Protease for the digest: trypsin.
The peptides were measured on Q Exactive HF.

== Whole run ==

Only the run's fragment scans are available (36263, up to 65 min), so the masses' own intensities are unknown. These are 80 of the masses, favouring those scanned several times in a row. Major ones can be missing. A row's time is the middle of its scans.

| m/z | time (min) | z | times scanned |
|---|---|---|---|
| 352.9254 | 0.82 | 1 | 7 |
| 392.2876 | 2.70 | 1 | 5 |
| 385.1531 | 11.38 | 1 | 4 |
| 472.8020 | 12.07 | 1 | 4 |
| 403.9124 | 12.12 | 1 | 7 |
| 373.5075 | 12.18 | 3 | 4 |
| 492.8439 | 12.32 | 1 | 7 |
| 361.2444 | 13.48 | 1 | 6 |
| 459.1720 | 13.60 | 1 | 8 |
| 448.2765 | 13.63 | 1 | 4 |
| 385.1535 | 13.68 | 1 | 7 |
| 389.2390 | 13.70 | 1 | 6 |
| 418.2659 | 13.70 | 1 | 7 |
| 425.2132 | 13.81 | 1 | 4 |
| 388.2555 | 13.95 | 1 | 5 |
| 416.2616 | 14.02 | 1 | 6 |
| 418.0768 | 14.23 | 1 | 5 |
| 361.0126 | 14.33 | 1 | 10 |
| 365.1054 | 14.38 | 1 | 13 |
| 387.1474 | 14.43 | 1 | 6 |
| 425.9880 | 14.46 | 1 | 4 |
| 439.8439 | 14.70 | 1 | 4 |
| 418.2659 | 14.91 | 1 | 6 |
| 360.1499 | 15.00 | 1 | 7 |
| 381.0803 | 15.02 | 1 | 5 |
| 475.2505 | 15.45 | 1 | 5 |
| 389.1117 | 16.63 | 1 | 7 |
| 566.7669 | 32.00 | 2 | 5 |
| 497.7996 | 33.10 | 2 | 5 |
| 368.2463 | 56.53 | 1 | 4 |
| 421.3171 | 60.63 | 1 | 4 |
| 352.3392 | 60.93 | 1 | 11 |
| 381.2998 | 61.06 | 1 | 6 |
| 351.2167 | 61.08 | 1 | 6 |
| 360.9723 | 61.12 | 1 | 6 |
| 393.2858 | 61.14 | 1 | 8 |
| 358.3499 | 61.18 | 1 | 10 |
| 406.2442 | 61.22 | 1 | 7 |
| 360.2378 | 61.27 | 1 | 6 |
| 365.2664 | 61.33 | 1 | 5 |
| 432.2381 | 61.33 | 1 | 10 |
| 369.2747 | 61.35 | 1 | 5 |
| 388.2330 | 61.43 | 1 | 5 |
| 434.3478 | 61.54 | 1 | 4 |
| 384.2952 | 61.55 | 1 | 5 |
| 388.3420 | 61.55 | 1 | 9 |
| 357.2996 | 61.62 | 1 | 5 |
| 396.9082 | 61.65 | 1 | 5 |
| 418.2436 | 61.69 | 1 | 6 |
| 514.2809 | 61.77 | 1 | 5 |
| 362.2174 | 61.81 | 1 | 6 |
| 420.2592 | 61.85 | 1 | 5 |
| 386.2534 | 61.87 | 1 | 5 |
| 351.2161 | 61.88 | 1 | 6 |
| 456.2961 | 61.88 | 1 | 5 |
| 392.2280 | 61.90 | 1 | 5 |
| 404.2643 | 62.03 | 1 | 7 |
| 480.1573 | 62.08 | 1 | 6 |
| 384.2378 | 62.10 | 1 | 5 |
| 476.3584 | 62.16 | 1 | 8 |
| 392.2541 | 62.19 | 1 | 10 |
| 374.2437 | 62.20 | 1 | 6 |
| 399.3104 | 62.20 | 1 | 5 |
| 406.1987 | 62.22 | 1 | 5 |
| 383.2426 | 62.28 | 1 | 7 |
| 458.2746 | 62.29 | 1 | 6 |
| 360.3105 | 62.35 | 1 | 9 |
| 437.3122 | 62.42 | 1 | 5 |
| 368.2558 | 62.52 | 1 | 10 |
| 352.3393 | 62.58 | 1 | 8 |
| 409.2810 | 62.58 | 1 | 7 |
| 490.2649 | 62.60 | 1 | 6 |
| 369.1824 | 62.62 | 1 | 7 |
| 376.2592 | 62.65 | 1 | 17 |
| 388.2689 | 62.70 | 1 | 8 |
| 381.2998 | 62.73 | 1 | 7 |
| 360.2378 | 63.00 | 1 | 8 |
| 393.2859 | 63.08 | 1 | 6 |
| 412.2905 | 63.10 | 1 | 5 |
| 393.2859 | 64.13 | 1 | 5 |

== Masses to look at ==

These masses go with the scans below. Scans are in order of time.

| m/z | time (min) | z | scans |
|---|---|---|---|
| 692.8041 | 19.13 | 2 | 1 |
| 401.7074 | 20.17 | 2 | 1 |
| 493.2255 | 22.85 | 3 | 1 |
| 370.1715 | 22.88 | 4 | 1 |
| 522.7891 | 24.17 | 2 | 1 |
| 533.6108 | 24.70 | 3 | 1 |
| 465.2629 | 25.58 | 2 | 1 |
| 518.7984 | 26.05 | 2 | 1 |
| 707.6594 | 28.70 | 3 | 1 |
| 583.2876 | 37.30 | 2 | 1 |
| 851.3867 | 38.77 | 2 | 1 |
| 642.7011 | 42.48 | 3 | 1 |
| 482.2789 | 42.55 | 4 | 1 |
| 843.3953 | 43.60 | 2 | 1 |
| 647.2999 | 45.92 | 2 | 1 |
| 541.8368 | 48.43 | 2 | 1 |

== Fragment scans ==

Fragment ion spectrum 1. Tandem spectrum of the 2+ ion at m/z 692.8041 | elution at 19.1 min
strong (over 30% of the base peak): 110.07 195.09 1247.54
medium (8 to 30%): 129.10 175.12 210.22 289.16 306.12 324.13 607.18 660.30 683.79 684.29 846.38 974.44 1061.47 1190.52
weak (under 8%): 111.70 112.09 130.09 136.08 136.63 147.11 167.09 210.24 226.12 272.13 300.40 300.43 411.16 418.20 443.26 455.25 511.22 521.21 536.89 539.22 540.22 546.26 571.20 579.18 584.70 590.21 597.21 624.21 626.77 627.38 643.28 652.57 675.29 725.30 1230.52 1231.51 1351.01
Potential peptides:
  HGESQWNNE(me)NR (likely)
Peak annotations:
imm(H): 110.07
imm(R-NH3): 112.09
a_2: 167.09
y_1: 175.12
b_2: 195.09
y_2-NH3: 272.13
y_2: 289.16
b_3-H2O: 306.12
b_3: 324.13
b_4: 411.16
a_5: 511.22
b_5-H2O: 521.21
b_5: 539.22
b_9-NH3²⁺: 540.22
y_4: 546.26
y_5-NH3: 643.28
y_5: 660.30
precursor-H2O²⁺: 683.79
precursor-NH3²⁺: 684.29
b_6: 725.30
y_6: 846.38
y_7: 974.44
y_8: 1061.47
y_9: 1190.52
y_10-NH3: 1230.52
y_10-NH3 isotope: 1231.51
y_10: 1247.54

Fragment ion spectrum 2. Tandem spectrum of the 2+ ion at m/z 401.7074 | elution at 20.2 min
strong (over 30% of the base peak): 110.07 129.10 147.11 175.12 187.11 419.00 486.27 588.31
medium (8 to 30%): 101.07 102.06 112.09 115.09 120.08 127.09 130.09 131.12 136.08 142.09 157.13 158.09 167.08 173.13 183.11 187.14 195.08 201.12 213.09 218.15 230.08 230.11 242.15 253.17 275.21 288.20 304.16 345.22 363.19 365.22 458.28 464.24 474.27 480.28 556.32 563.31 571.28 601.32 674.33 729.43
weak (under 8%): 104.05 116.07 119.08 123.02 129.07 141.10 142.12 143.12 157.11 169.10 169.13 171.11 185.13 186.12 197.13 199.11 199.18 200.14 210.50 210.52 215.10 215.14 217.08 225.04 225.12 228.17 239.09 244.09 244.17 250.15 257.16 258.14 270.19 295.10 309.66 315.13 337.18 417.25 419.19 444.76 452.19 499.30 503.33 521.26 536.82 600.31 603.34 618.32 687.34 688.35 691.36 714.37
Potential peptides:
  DVNEAVR (probable)
Peak annotations:
imm(E): 102.06
imm(R-NH3): 112.09
y_1-H2O: 157.11
y_1-NH3: 158.09
y_1: 175.12
a_2: 187.11
b_2: 215.10
y_2-NH3: 257.16
NEA internal: 315.13
y_3: 345.22
y_4: 474.27
y_5-NH3: 571.28
y_5: 588.31

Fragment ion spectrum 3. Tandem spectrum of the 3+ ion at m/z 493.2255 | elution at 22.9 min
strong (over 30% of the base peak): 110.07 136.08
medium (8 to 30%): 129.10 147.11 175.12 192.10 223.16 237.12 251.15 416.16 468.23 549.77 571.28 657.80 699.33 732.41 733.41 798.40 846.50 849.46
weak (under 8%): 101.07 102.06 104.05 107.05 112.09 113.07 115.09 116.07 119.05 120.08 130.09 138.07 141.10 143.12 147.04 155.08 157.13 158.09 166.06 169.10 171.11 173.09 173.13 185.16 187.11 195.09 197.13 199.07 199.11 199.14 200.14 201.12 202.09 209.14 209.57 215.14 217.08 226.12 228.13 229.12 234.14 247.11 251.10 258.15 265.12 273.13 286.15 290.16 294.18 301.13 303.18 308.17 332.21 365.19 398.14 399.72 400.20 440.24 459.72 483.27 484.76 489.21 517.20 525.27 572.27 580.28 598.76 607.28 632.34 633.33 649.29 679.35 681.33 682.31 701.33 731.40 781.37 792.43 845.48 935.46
Potential peptides:
  YTDYHVQMHQR (confident)
Peak annotations:
imm(Q): 101.07
imm(M): 104.05
imm(H): 110.07
imm(R-NH3): 112.09
imm(Y): 136.08
y_1-NH3: 158.09
y_1: 175.12
TD-H2O internal: 199.07
VQ-CO internal: 200.14
TD internal: 217.08
VQ internal: 228.13
a_2: 237.12
b_2-H2O: 247.11
b_2: 265.12
YH-CO internal: 273.13
YH internal: 301.13
y_2: 303.18
HVQ internal: 365.19
YHV internal: 400.20
DYH internal: 416.16
y_3: 440.24
y_7-NH3²⁺: 459.72
y_7²⁺: 468.23
TDYH internal: 517.20
y_8²⁺: 549.77
y_4: 571.28
y_9-NH3²⁺: 598.76
y_9²⁺: 607.28
y_10-NH3²⁺: 649.29
y_10²⁺: 657.80
y_5-NH3: 682.31
y_5: 699.33
y_6-NH3: 781.37
y_6: 798.40
y_7: 935.46
Further peaks fit a co-eluting peptide: HGLVNAGYR, charge 2, m/z 493.76; its peaks: b_2 195.09, b_3 308.17, y_6 679.35, y_7 792.43, y_8 849.46

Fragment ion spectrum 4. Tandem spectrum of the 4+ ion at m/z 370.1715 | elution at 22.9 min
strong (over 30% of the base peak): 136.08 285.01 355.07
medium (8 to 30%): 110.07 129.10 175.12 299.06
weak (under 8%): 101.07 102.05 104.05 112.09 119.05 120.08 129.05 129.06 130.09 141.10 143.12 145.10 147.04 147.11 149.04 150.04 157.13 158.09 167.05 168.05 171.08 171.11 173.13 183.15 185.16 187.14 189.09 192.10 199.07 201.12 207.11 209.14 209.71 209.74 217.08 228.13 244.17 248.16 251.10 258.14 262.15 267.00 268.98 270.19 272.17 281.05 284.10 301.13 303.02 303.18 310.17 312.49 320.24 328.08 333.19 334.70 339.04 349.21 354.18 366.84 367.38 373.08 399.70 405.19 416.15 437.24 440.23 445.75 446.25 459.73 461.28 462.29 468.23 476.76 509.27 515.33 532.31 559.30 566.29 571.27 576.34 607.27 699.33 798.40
The same neutral mass as scan 3, at another charge and at about the same time. Recurring here: that scan's y_1, y_2, y_3, y_4, y_5, y_6, y_7²⁺ and y_9²⁺.
Potential peptides:
  YTDYHVQMHQR (confident)
Peak annotations:
imm(Q): 101.07
imm(M): 104.05
imm(H): 110.07
imm(R-NH3): 112.09
imm(Y): 136.08
y_1-NH3: 158.09
y_1: 175.12
y_2: 303.18
y_7³⁺: 312.49
y_8³⁺: 366.84
y_6²⁺: 399.70
y_9³⁺: 405.19
DYH internal: 416.15
y_3: 440.23
y_7-NH3²⁺: 459.73
y_7²⁺: 468.23
y_4: 571.27
y_9²⁺: 607.27
y_5: 699.33
y_6: 798.40

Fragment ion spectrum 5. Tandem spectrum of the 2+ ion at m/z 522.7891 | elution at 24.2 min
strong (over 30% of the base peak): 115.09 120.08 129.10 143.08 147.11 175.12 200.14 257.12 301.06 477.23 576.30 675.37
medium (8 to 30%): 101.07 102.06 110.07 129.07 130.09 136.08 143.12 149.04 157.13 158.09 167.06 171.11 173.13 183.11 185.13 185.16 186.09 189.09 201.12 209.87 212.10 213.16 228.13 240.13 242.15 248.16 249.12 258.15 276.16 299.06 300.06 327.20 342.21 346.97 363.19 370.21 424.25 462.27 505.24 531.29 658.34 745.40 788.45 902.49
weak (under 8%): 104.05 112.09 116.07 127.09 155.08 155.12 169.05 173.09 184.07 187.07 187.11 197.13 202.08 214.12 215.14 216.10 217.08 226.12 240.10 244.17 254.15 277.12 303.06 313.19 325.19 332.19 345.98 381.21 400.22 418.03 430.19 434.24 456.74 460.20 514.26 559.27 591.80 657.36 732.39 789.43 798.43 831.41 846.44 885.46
Potential peptides:
  AANIVVNSEK (confident)
Peak annotations:
imm(E): 102.06
a_2: 115.09
y_1-H2O: 129.10
y_1-NH3: 130.09
b_2: 143.08
y_1: 147.11
b_3-NH3: 240.10
b_3: 257.12
y_2: 276.16
VVN internal: 313.19
NIV internal: 327.20
a_4: 342.21
y_3: 363.19
b_4: 370.21
VVNS internal: 400.22
VNSE internal: 430.19
y_4-NH3: 460.20
y_4: 477.23
y_5-NH3: 559.27
y_5: 576.30
y_6-H2O: 657.36
y_6-NH3: 658.34
y_6: 675.37
y_7: 788.45
y_8-NH3: 885.46
y_8: 902.49

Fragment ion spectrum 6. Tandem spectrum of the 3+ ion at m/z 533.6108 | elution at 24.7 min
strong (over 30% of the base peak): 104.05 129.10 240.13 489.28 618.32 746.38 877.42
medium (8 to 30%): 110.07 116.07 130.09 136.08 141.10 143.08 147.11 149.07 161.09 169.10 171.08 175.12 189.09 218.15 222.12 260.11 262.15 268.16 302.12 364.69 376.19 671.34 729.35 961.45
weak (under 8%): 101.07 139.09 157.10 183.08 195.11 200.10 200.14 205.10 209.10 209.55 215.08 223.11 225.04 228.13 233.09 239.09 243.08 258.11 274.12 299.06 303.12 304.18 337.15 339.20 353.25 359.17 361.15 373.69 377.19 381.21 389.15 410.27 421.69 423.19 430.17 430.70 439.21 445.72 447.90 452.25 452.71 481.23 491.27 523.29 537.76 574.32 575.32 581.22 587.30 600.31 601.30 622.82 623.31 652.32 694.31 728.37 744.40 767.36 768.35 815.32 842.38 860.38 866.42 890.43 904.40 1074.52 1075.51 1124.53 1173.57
Potential peptides:
  EKPAVLGHDEAAYAK (confident)
Peak annotations:
imm(H): 110.07
y_1-H2O: 129.10
y_1-NH3: 130.09
imm(Y): 136.08
y_1: 147.11
b_3-H2O²⁺: 169.10
y_2-H2O: 200.14
y_2: 218.15
b_2-H2O: 240.13
y_5²⁺: 262.15
PAV internal: 268.16
b_7-H2O²⁺: 339.20
y_3: 381.21
y_13³⁺: 447.90
y_4: 452.25
y_8²⁺: 452.71
y_9²⁺: 481.23
y_5: 523.29
y_10²⁺: 537.76
y_11²⁺: 587.30
b_12-NH3²⁺: 601.30
y_12²⁺: 622.82
y_6: 652.32
y_13²⁺: 671.34
y_7: 767.36
y_8: 904.40
y_9: 961.45
y_10: 1074.52
y_11: 1173.57
Further peaks fit a co-eluting peptide: STMQELNSR, charge 2, m/z 533.25; its peaks: y_1 175.12, b_2 189.09, y_3 376.19, y_4 489.28, y_5 618.32, y_6 746.38, y_7 877.42

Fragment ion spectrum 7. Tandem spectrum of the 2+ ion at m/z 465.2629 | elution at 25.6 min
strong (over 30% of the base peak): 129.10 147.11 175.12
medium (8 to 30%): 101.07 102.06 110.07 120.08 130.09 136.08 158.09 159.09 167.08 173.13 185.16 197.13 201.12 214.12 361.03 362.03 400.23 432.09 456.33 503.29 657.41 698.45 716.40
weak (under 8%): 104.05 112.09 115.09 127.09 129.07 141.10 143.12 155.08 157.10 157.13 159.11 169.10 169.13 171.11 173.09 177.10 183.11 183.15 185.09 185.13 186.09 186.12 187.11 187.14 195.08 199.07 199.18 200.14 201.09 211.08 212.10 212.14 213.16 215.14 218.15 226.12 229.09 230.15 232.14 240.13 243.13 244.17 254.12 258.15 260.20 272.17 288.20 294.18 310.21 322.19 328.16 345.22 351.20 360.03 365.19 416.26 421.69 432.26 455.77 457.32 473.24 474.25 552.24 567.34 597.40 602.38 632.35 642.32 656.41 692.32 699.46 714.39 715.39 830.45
Potential peptides:
  VNNVSALGR (confident)
Peak annotations:
imm(R-NH3): 112.09
y_1-NH3: 158.09
y_1: 175.12
a_2: 186.12
b_2: 214.12
y_2: 232.14
b_3: 328.16
y_3: 345.22
y_4: 416.26
y_5: 503.29
y_7: 716.40
y_8: 830.45

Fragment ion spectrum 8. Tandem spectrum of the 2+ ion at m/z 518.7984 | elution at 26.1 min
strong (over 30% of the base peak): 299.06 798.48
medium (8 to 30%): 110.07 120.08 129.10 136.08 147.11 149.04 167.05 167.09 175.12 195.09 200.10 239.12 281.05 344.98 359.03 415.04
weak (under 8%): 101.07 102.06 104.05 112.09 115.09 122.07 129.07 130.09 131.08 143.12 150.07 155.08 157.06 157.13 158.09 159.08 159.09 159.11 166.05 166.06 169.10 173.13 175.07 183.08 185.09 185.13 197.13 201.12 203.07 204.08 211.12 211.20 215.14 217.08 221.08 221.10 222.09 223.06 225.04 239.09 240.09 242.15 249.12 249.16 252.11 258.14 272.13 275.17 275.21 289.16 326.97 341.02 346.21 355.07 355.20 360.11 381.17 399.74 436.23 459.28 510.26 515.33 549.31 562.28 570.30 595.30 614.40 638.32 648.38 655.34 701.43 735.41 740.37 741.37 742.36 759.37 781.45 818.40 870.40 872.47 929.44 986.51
Potential peptides:
  THPSVAVGLR (confident)
Peak annotations:
imm(H): 110.07
imm(R-NH3): 112.09
y_1-NH3: 158.09
y_1: 175.12
a_2: 211.12
b_2-H2O: 221.10
b_2: 239.12
y_8²⁺: 399.74
y_5: 515.33
y_6: 614.40
y_7: 701.43
y_8-NH3: 781.45
y_8: 798.48

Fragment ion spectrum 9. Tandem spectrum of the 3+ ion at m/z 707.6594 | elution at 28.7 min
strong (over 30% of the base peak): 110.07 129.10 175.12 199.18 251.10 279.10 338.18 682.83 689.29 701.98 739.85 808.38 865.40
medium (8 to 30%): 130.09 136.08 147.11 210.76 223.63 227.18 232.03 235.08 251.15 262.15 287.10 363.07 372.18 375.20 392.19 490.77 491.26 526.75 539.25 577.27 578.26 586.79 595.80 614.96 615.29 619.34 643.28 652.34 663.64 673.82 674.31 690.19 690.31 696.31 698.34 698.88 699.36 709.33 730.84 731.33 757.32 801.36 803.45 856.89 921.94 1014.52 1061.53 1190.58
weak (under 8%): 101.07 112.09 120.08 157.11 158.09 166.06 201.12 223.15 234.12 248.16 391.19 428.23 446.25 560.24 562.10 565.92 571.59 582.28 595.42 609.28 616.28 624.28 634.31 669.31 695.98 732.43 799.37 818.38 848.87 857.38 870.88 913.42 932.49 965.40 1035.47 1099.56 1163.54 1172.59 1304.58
Potential peptides:
  DYLNHNPTNPHWADRDR (confident)
Peak annotations:
imm(H): 110.07
imm(R-NH3): 112.09
imm(Y): 136.08
y_1-H2O: 157.11
y_1-NH3: 158.09
y_1: 175.12
y_3²⁺: 223.63
a_2: 251.10
b_2: 279.10
y_3-H2O: 428.23
y_3: 446.25
y_8²⁺: 526.75
y_14³⁺: 577.27
a_5: 615.29
b_5: 643.28
y_16³⁺: 669.31
y_11-H2O²⁺: 673.82
y_11-NH3²⁺: 674.31
y_11²⁺: 682.83
precursor-NH3³⁺: 701.98
y_12-H2O²⁺: 730.84
y_12-NH3²⁺: 731.33
y_12²⁺: 739.85
b_6: 757.32
y_13-H2O²⁺: 799.37
y_6-NH3: 801.36
y_13²⁺: 808.38
y_6: 818.38
y_14-NH3²⁺: 856.89
y_14²⁺: 865.40
y_15²⁺: 921.94
y_8-NH3: 1035.47

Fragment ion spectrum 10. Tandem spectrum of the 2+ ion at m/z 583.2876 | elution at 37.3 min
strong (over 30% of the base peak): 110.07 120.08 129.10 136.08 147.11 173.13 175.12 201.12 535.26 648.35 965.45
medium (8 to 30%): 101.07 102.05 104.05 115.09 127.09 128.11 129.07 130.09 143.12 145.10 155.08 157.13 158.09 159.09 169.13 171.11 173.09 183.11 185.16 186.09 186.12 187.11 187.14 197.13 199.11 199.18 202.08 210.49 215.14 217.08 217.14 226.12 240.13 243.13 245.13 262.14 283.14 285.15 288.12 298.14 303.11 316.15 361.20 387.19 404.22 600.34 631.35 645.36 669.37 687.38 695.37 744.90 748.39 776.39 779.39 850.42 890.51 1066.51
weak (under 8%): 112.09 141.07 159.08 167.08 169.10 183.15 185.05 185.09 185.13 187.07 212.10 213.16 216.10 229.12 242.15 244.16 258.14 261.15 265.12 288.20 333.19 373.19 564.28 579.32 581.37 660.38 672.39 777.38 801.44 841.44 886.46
Potential peptides:
  VTDAMLMAASR (confident)
Peak annotations:
imm(M): 104.05
imm(R-NH3): 112.09
y_1-NH3: 158.09
a_2: 173.13
y_1: 175.12
b_2-H2O: 183.11
b_2: 201.12
TDA internal: 288.12
b_3-H2O: 298.14
b_3: 316.15
y_3: 333.19
b_4: 387.19
y_4: 404.22
y_5: 535.26
y_6: 648.35
y_7: 779.39
y_8: 850.42
y_9: 965.45
y_10: 1066.51

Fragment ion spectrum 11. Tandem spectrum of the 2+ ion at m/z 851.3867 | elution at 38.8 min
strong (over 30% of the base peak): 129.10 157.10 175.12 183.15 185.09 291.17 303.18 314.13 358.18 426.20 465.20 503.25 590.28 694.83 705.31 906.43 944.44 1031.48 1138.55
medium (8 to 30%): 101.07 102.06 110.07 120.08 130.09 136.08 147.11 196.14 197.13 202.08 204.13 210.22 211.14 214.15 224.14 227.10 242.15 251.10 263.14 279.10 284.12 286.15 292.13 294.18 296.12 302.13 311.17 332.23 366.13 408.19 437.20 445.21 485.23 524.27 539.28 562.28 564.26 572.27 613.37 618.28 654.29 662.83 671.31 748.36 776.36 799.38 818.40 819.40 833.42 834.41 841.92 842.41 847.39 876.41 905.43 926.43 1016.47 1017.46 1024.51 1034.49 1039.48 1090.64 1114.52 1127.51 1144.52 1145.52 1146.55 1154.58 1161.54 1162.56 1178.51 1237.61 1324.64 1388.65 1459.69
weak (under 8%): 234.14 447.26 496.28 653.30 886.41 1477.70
Potential peptides:
  SPEPLM(ox)SPAWSPDGSK (probable)
Peak annotations:
imm(E): 102.06
y_1-H2O: 129.10
y_1-NH3: 130.09
y_1: 147.11
a_2: 157.10
b_2: 185.09
y_2: 234.14
y_3: 291.17
b_3-H2O: 296.12
b_3: 314.13
PLM(ox) internal: 358.18
PLM(ox)S internal: 445.21
y_5-H2O: 485.23
a_5: 496.28
y_5: 503.25
b_5: 524.27
y_6-H2O: 572.27
y_6: 590.28
b_6-H2O: 653.30
y_13-CH4SO²⁺: 662.83
b_6: 671.31
y_13²⁺: 694.83
y_7: 776.36
y_8: 847.39
b_9: 926.43
y_9: 944.44
y_10: 1031.48
y_11-CH4SO: 1114.52
y_11: 1178.51
y_13-CH4SO: 1324.64
y_13: 1388.65

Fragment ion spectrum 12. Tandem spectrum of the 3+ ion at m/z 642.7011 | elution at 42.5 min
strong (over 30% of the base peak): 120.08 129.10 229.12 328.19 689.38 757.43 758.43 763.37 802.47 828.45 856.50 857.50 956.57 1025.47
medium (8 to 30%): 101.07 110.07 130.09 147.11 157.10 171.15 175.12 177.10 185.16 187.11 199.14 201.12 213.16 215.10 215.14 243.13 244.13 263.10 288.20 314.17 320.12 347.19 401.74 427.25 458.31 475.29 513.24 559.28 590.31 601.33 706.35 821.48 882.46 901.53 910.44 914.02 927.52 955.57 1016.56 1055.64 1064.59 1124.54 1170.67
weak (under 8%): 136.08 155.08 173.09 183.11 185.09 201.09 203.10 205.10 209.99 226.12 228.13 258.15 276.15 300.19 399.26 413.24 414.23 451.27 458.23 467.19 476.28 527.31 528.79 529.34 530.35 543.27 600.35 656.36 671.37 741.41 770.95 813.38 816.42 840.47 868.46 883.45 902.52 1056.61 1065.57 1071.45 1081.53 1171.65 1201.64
Potential peptides:
  VGQTLLLHHVPNILSER (probable)
Peak annotations:
imm(Q): 101.07
imm(H): 110.07
a_2: 129.10
b_2: 157.10
y_1: 175.12
y_4-NH3²⁺: 244.13
y_10²⁺: 601.33
y_13²⁺: 770.95
y_14²⁺: 821.48
y_7: 828.45
y_16²⁺: 914.02
y_8: 927.52
y_9: 1064.59
y_10: 1201.64
Further peaks fit a co-eluting peptide: IDVVVNNAGILR, charge 2, m/z 641.88; its peaks: b_2 229.12, y_2 288.20, b_3 328.19, b_4 427.25, y_4 458.31, y_5 529.34, y_7 757.43, y_8 856.50, y_9 955.57

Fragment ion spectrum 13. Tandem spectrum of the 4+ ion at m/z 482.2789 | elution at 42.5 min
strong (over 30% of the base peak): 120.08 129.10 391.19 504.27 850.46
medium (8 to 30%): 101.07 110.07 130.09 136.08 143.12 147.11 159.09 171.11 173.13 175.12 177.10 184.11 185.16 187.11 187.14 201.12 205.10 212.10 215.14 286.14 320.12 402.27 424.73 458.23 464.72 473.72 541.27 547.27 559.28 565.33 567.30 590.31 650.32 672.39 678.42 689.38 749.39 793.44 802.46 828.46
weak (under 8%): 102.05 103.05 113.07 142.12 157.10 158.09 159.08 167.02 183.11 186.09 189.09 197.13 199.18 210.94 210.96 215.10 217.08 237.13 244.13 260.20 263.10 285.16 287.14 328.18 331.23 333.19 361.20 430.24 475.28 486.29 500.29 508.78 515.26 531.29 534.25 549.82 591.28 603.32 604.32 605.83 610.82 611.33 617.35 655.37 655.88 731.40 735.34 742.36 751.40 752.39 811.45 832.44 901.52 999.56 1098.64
The same neutral mass as scan 12, in a different charge state and at about the same time. The peaks in common include scan 12's b_2, y_1 and y_7.
Potential peptides:
  VGQTLLLHHVPNILSER (confident)
Peak annotations:
imm(Q): 101.07
imm(E): 102.05
imm(H): 110.07
a_2: 129.10
b_2: 157.10
y_1-NH3: 158.09
y_1: 175.12
y_4-NH3²⁺: 244.13
b_3: 285.16
y_2-NH3: 287.14
y_3: 391.19
b_9²⁺: 500.29
y_4: 504.27
b_10²⁺: 549.82
y_5: 617.35
b_12²⁺: 655.37
b_12²⁺ isotope: 655.88
y_6: 731.40
y_7: 828.46
b_9: 999.56
b_10: 1098.64
Further peaks fit a co-eluting peptide: LGDLYAALK, charge 2, m/z 482.28; its peaks: y_1 147.11, b_2 171.11, y_2 260.20, b_3 286.14, y_3 331.23, y_4 402.27, y_5 565.33, y_6 678.42, y_7 793.44, y_8 850.46

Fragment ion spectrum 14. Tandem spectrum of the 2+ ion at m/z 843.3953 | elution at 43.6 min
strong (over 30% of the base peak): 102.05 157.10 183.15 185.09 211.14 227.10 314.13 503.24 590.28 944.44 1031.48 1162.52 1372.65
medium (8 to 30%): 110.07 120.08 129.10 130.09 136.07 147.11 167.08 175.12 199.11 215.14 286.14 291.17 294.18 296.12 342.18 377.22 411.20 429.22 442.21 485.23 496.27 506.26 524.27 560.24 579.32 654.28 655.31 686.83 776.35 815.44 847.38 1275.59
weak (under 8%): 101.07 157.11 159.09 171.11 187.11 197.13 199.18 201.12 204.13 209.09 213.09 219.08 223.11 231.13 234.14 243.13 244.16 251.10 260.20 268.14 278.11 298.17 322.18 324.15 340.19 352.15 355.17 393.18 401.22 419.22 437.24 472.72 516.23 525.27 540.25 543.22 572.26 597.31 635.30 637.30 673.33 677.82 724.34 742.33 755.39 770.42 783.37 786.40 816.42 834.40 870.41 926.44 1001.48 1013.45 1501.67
Compared with scan 11, this peptide measures about 15.98 Da lighter. Recurring here: scan 11's y_2, y_3, y_5, y_6, y_7, y_8, y_9 and y_10. Moved by the same mass, divided by the ion's charge: scan 11's b_6 to 655.31, y_11 to 1162.52, y_13 to 1372.65, y_13²⁺ to 686.83.
Potential peptides:
  SPEPLMSPAWSPDGSK (confident)
Peak annotations:
imm(E): 102.05
y_1-H2O: 129.10
y_1-NH3: 130.09
y_1: 147.11
a_2: 157.10
imm(W): 159.09
b_2-H2O: 167.08
PL-CO internal: 183.15
b_2: 185.09
PE-CO internal: 199.11
PE-H2O internal: 209.09
PL internal: 211.14
PD internal: 213.09
MS internal: 219.08
PE internal: 227.10
y_2: 234.14
a_3: 286.14
y_3: 291.17
b_3-H2O: 296.12
b_3: 314.13
EPL-H2O internal: 322.18
PEP internal: 324.15
EPL internal: 340.19
PLM internal: 342.18
PAW internal: 355.17
b_4-H2O: 393.18
PLMS internal: 429.22
PEPL internal: 437.24
SPAW internal: 442.21
y_9²⁺: 472.72
y_5-H2O: 485.23
a_5: 496.27
y_5: 503.24
b_5-H2O: 506.26
y_10²⁺: 516.23
b_5: 524.27
y_6-H2O: 572.26
y_6: 590.28
PLMSPA internal: 597.31
b_6-H2O: 637.30
PAWSPD internal: 654.28
b_6: 655.31
y_13-H2O²⁺: 677.82
y_13²⁺: 686.83
b_7-H2O: 724.34
b_7: 742.33
y_7: 776.35
precursor-H2O²⁺: 834.40
y_8: 847.38
y_9-H2O: 926.44
y_9: 944.44
y_10-H2O: 1013.45
y_10: 1031.48
y_11: 1162.52
y_12: 1275.59
y_13: 1372.65

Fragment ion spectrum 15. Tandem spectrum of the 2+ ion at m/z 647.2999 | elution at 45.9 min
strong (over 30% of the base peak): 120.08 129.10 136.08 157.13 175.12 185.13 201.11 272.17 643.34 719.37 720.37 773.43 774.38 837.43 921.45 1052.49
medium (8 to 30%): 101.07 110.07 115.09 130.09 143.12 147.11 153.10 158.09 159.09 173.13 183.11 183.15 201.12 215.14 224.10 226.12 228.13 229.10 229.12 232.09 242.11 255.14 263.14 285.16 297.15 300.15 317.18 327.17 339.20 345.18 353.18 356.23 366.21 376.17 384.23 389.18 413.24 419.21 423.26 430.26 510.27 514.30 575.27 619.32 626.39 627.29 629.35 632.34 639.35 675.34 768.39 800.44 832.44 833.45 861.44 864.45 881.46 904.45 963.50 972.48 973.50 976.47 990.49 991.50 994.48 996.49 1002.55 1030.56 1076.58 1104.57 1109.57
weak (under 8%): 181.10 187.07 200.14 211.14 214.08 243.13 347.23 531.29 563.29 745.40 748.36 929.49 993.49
Potential peptides:
  GSPMFMEIEPR (confident)
Peak annotations:
imm(F): 120.08
y_1-NH3: 158.09
y_1: 175.12
b_3-H2O: 224.10
b_3: 242.11
y_2-NH3: 255.14
y_2: 272.17
PMF internal: 376.17
y_4: 514.30
y_9²⁺: 575.27
y_5: 643.34
y_6: 774.38
y_7: 921.45
y_8: 1052.49

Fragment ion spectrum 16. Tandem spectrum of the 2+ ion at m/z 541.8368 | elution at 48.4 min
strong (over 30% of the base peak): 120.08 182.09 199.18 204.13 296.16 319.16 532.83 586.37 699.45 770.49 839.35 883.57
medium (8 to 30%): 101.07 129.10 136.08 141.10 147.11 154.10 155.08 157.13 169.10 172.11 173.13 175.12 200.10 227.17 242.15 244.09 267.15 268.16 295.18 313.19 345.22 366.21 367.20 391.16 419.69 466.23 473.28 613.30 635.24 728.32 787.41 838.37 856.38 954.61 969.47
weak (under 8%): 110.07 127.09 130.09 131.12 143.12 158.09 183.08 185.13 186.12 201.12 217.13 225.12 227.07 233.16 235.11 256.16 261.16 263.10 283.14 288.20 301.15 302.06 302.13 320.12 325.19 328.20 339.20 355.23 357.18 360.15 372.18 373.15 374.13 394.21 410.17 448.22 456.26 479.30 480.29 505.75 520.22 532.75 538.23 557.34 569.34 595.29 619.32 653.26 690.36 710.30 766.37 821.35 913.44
Potential peptides:
  QALAILQGLR (confident)
Peak annotations:
a_1: 101.07
y_1-NH3: 158.09
a_2: 172.11
y_1: 175.12
b_2-H2O: 182.09
b_2-NH3: 183.08
b_2: 200.10
ALA internal: 256.16
y_2: 288.20
b_3-H2O: 295.18
b_3-NH3: 296.16
b_3: 313.19
y_3-NH3: 328.20
y_3: 345.22
ILQ internal: 355.23
b_4-H2O: 366.21
b_4-NH3: 367.20
y_4-NH3: 456.26
y_4: 473.28
b_5-H2O: 479.30
b_5-NH3: 480.29
precursor-H2O²⁺: 532.83
y_5-NH3: 569.34
y_5: 586.37
y_6: 699.45
y_7: 770.49
y_8: 883.57
y_9: 954.61

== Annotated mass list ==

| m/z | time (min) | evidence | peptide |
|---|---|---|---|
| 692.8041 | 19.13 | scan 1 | HGESQWNNE(me)NR (uncertain) |
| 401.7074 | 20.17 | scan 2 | DVNEAVR |
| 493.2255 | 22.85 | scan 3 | YTDYHVQMHQR |
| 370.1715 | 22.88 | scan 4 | YTDYHVQMHQR |
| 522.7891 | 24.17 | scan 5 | AANIVVNSEK |
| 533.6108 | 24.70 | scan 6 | EKPAVLGHDEAAYAK |
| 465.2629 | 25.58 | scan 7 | VNNVSALGR |
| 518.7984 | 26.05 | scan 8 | THPSVAVGLR |
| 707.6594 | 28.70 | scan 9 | DYLNHNPTNPHWADRDR |
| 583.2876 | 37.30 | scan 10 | VTDAMLMAASR |
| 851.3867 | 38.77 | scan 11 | SPEPLM(ox)SPAWSPDGSK |
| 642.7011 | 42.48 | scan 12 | VGQTLLLHHVPNILSER |
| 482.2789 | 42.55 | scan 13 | VGQTLLLHHVPNILSER |
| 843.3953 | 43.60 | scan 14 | SPEPLMSPAWSPDGSK |
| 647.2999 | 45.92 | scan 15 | GSPMFMEIEPR |
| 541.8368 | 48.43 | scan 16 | QALAILQGLR |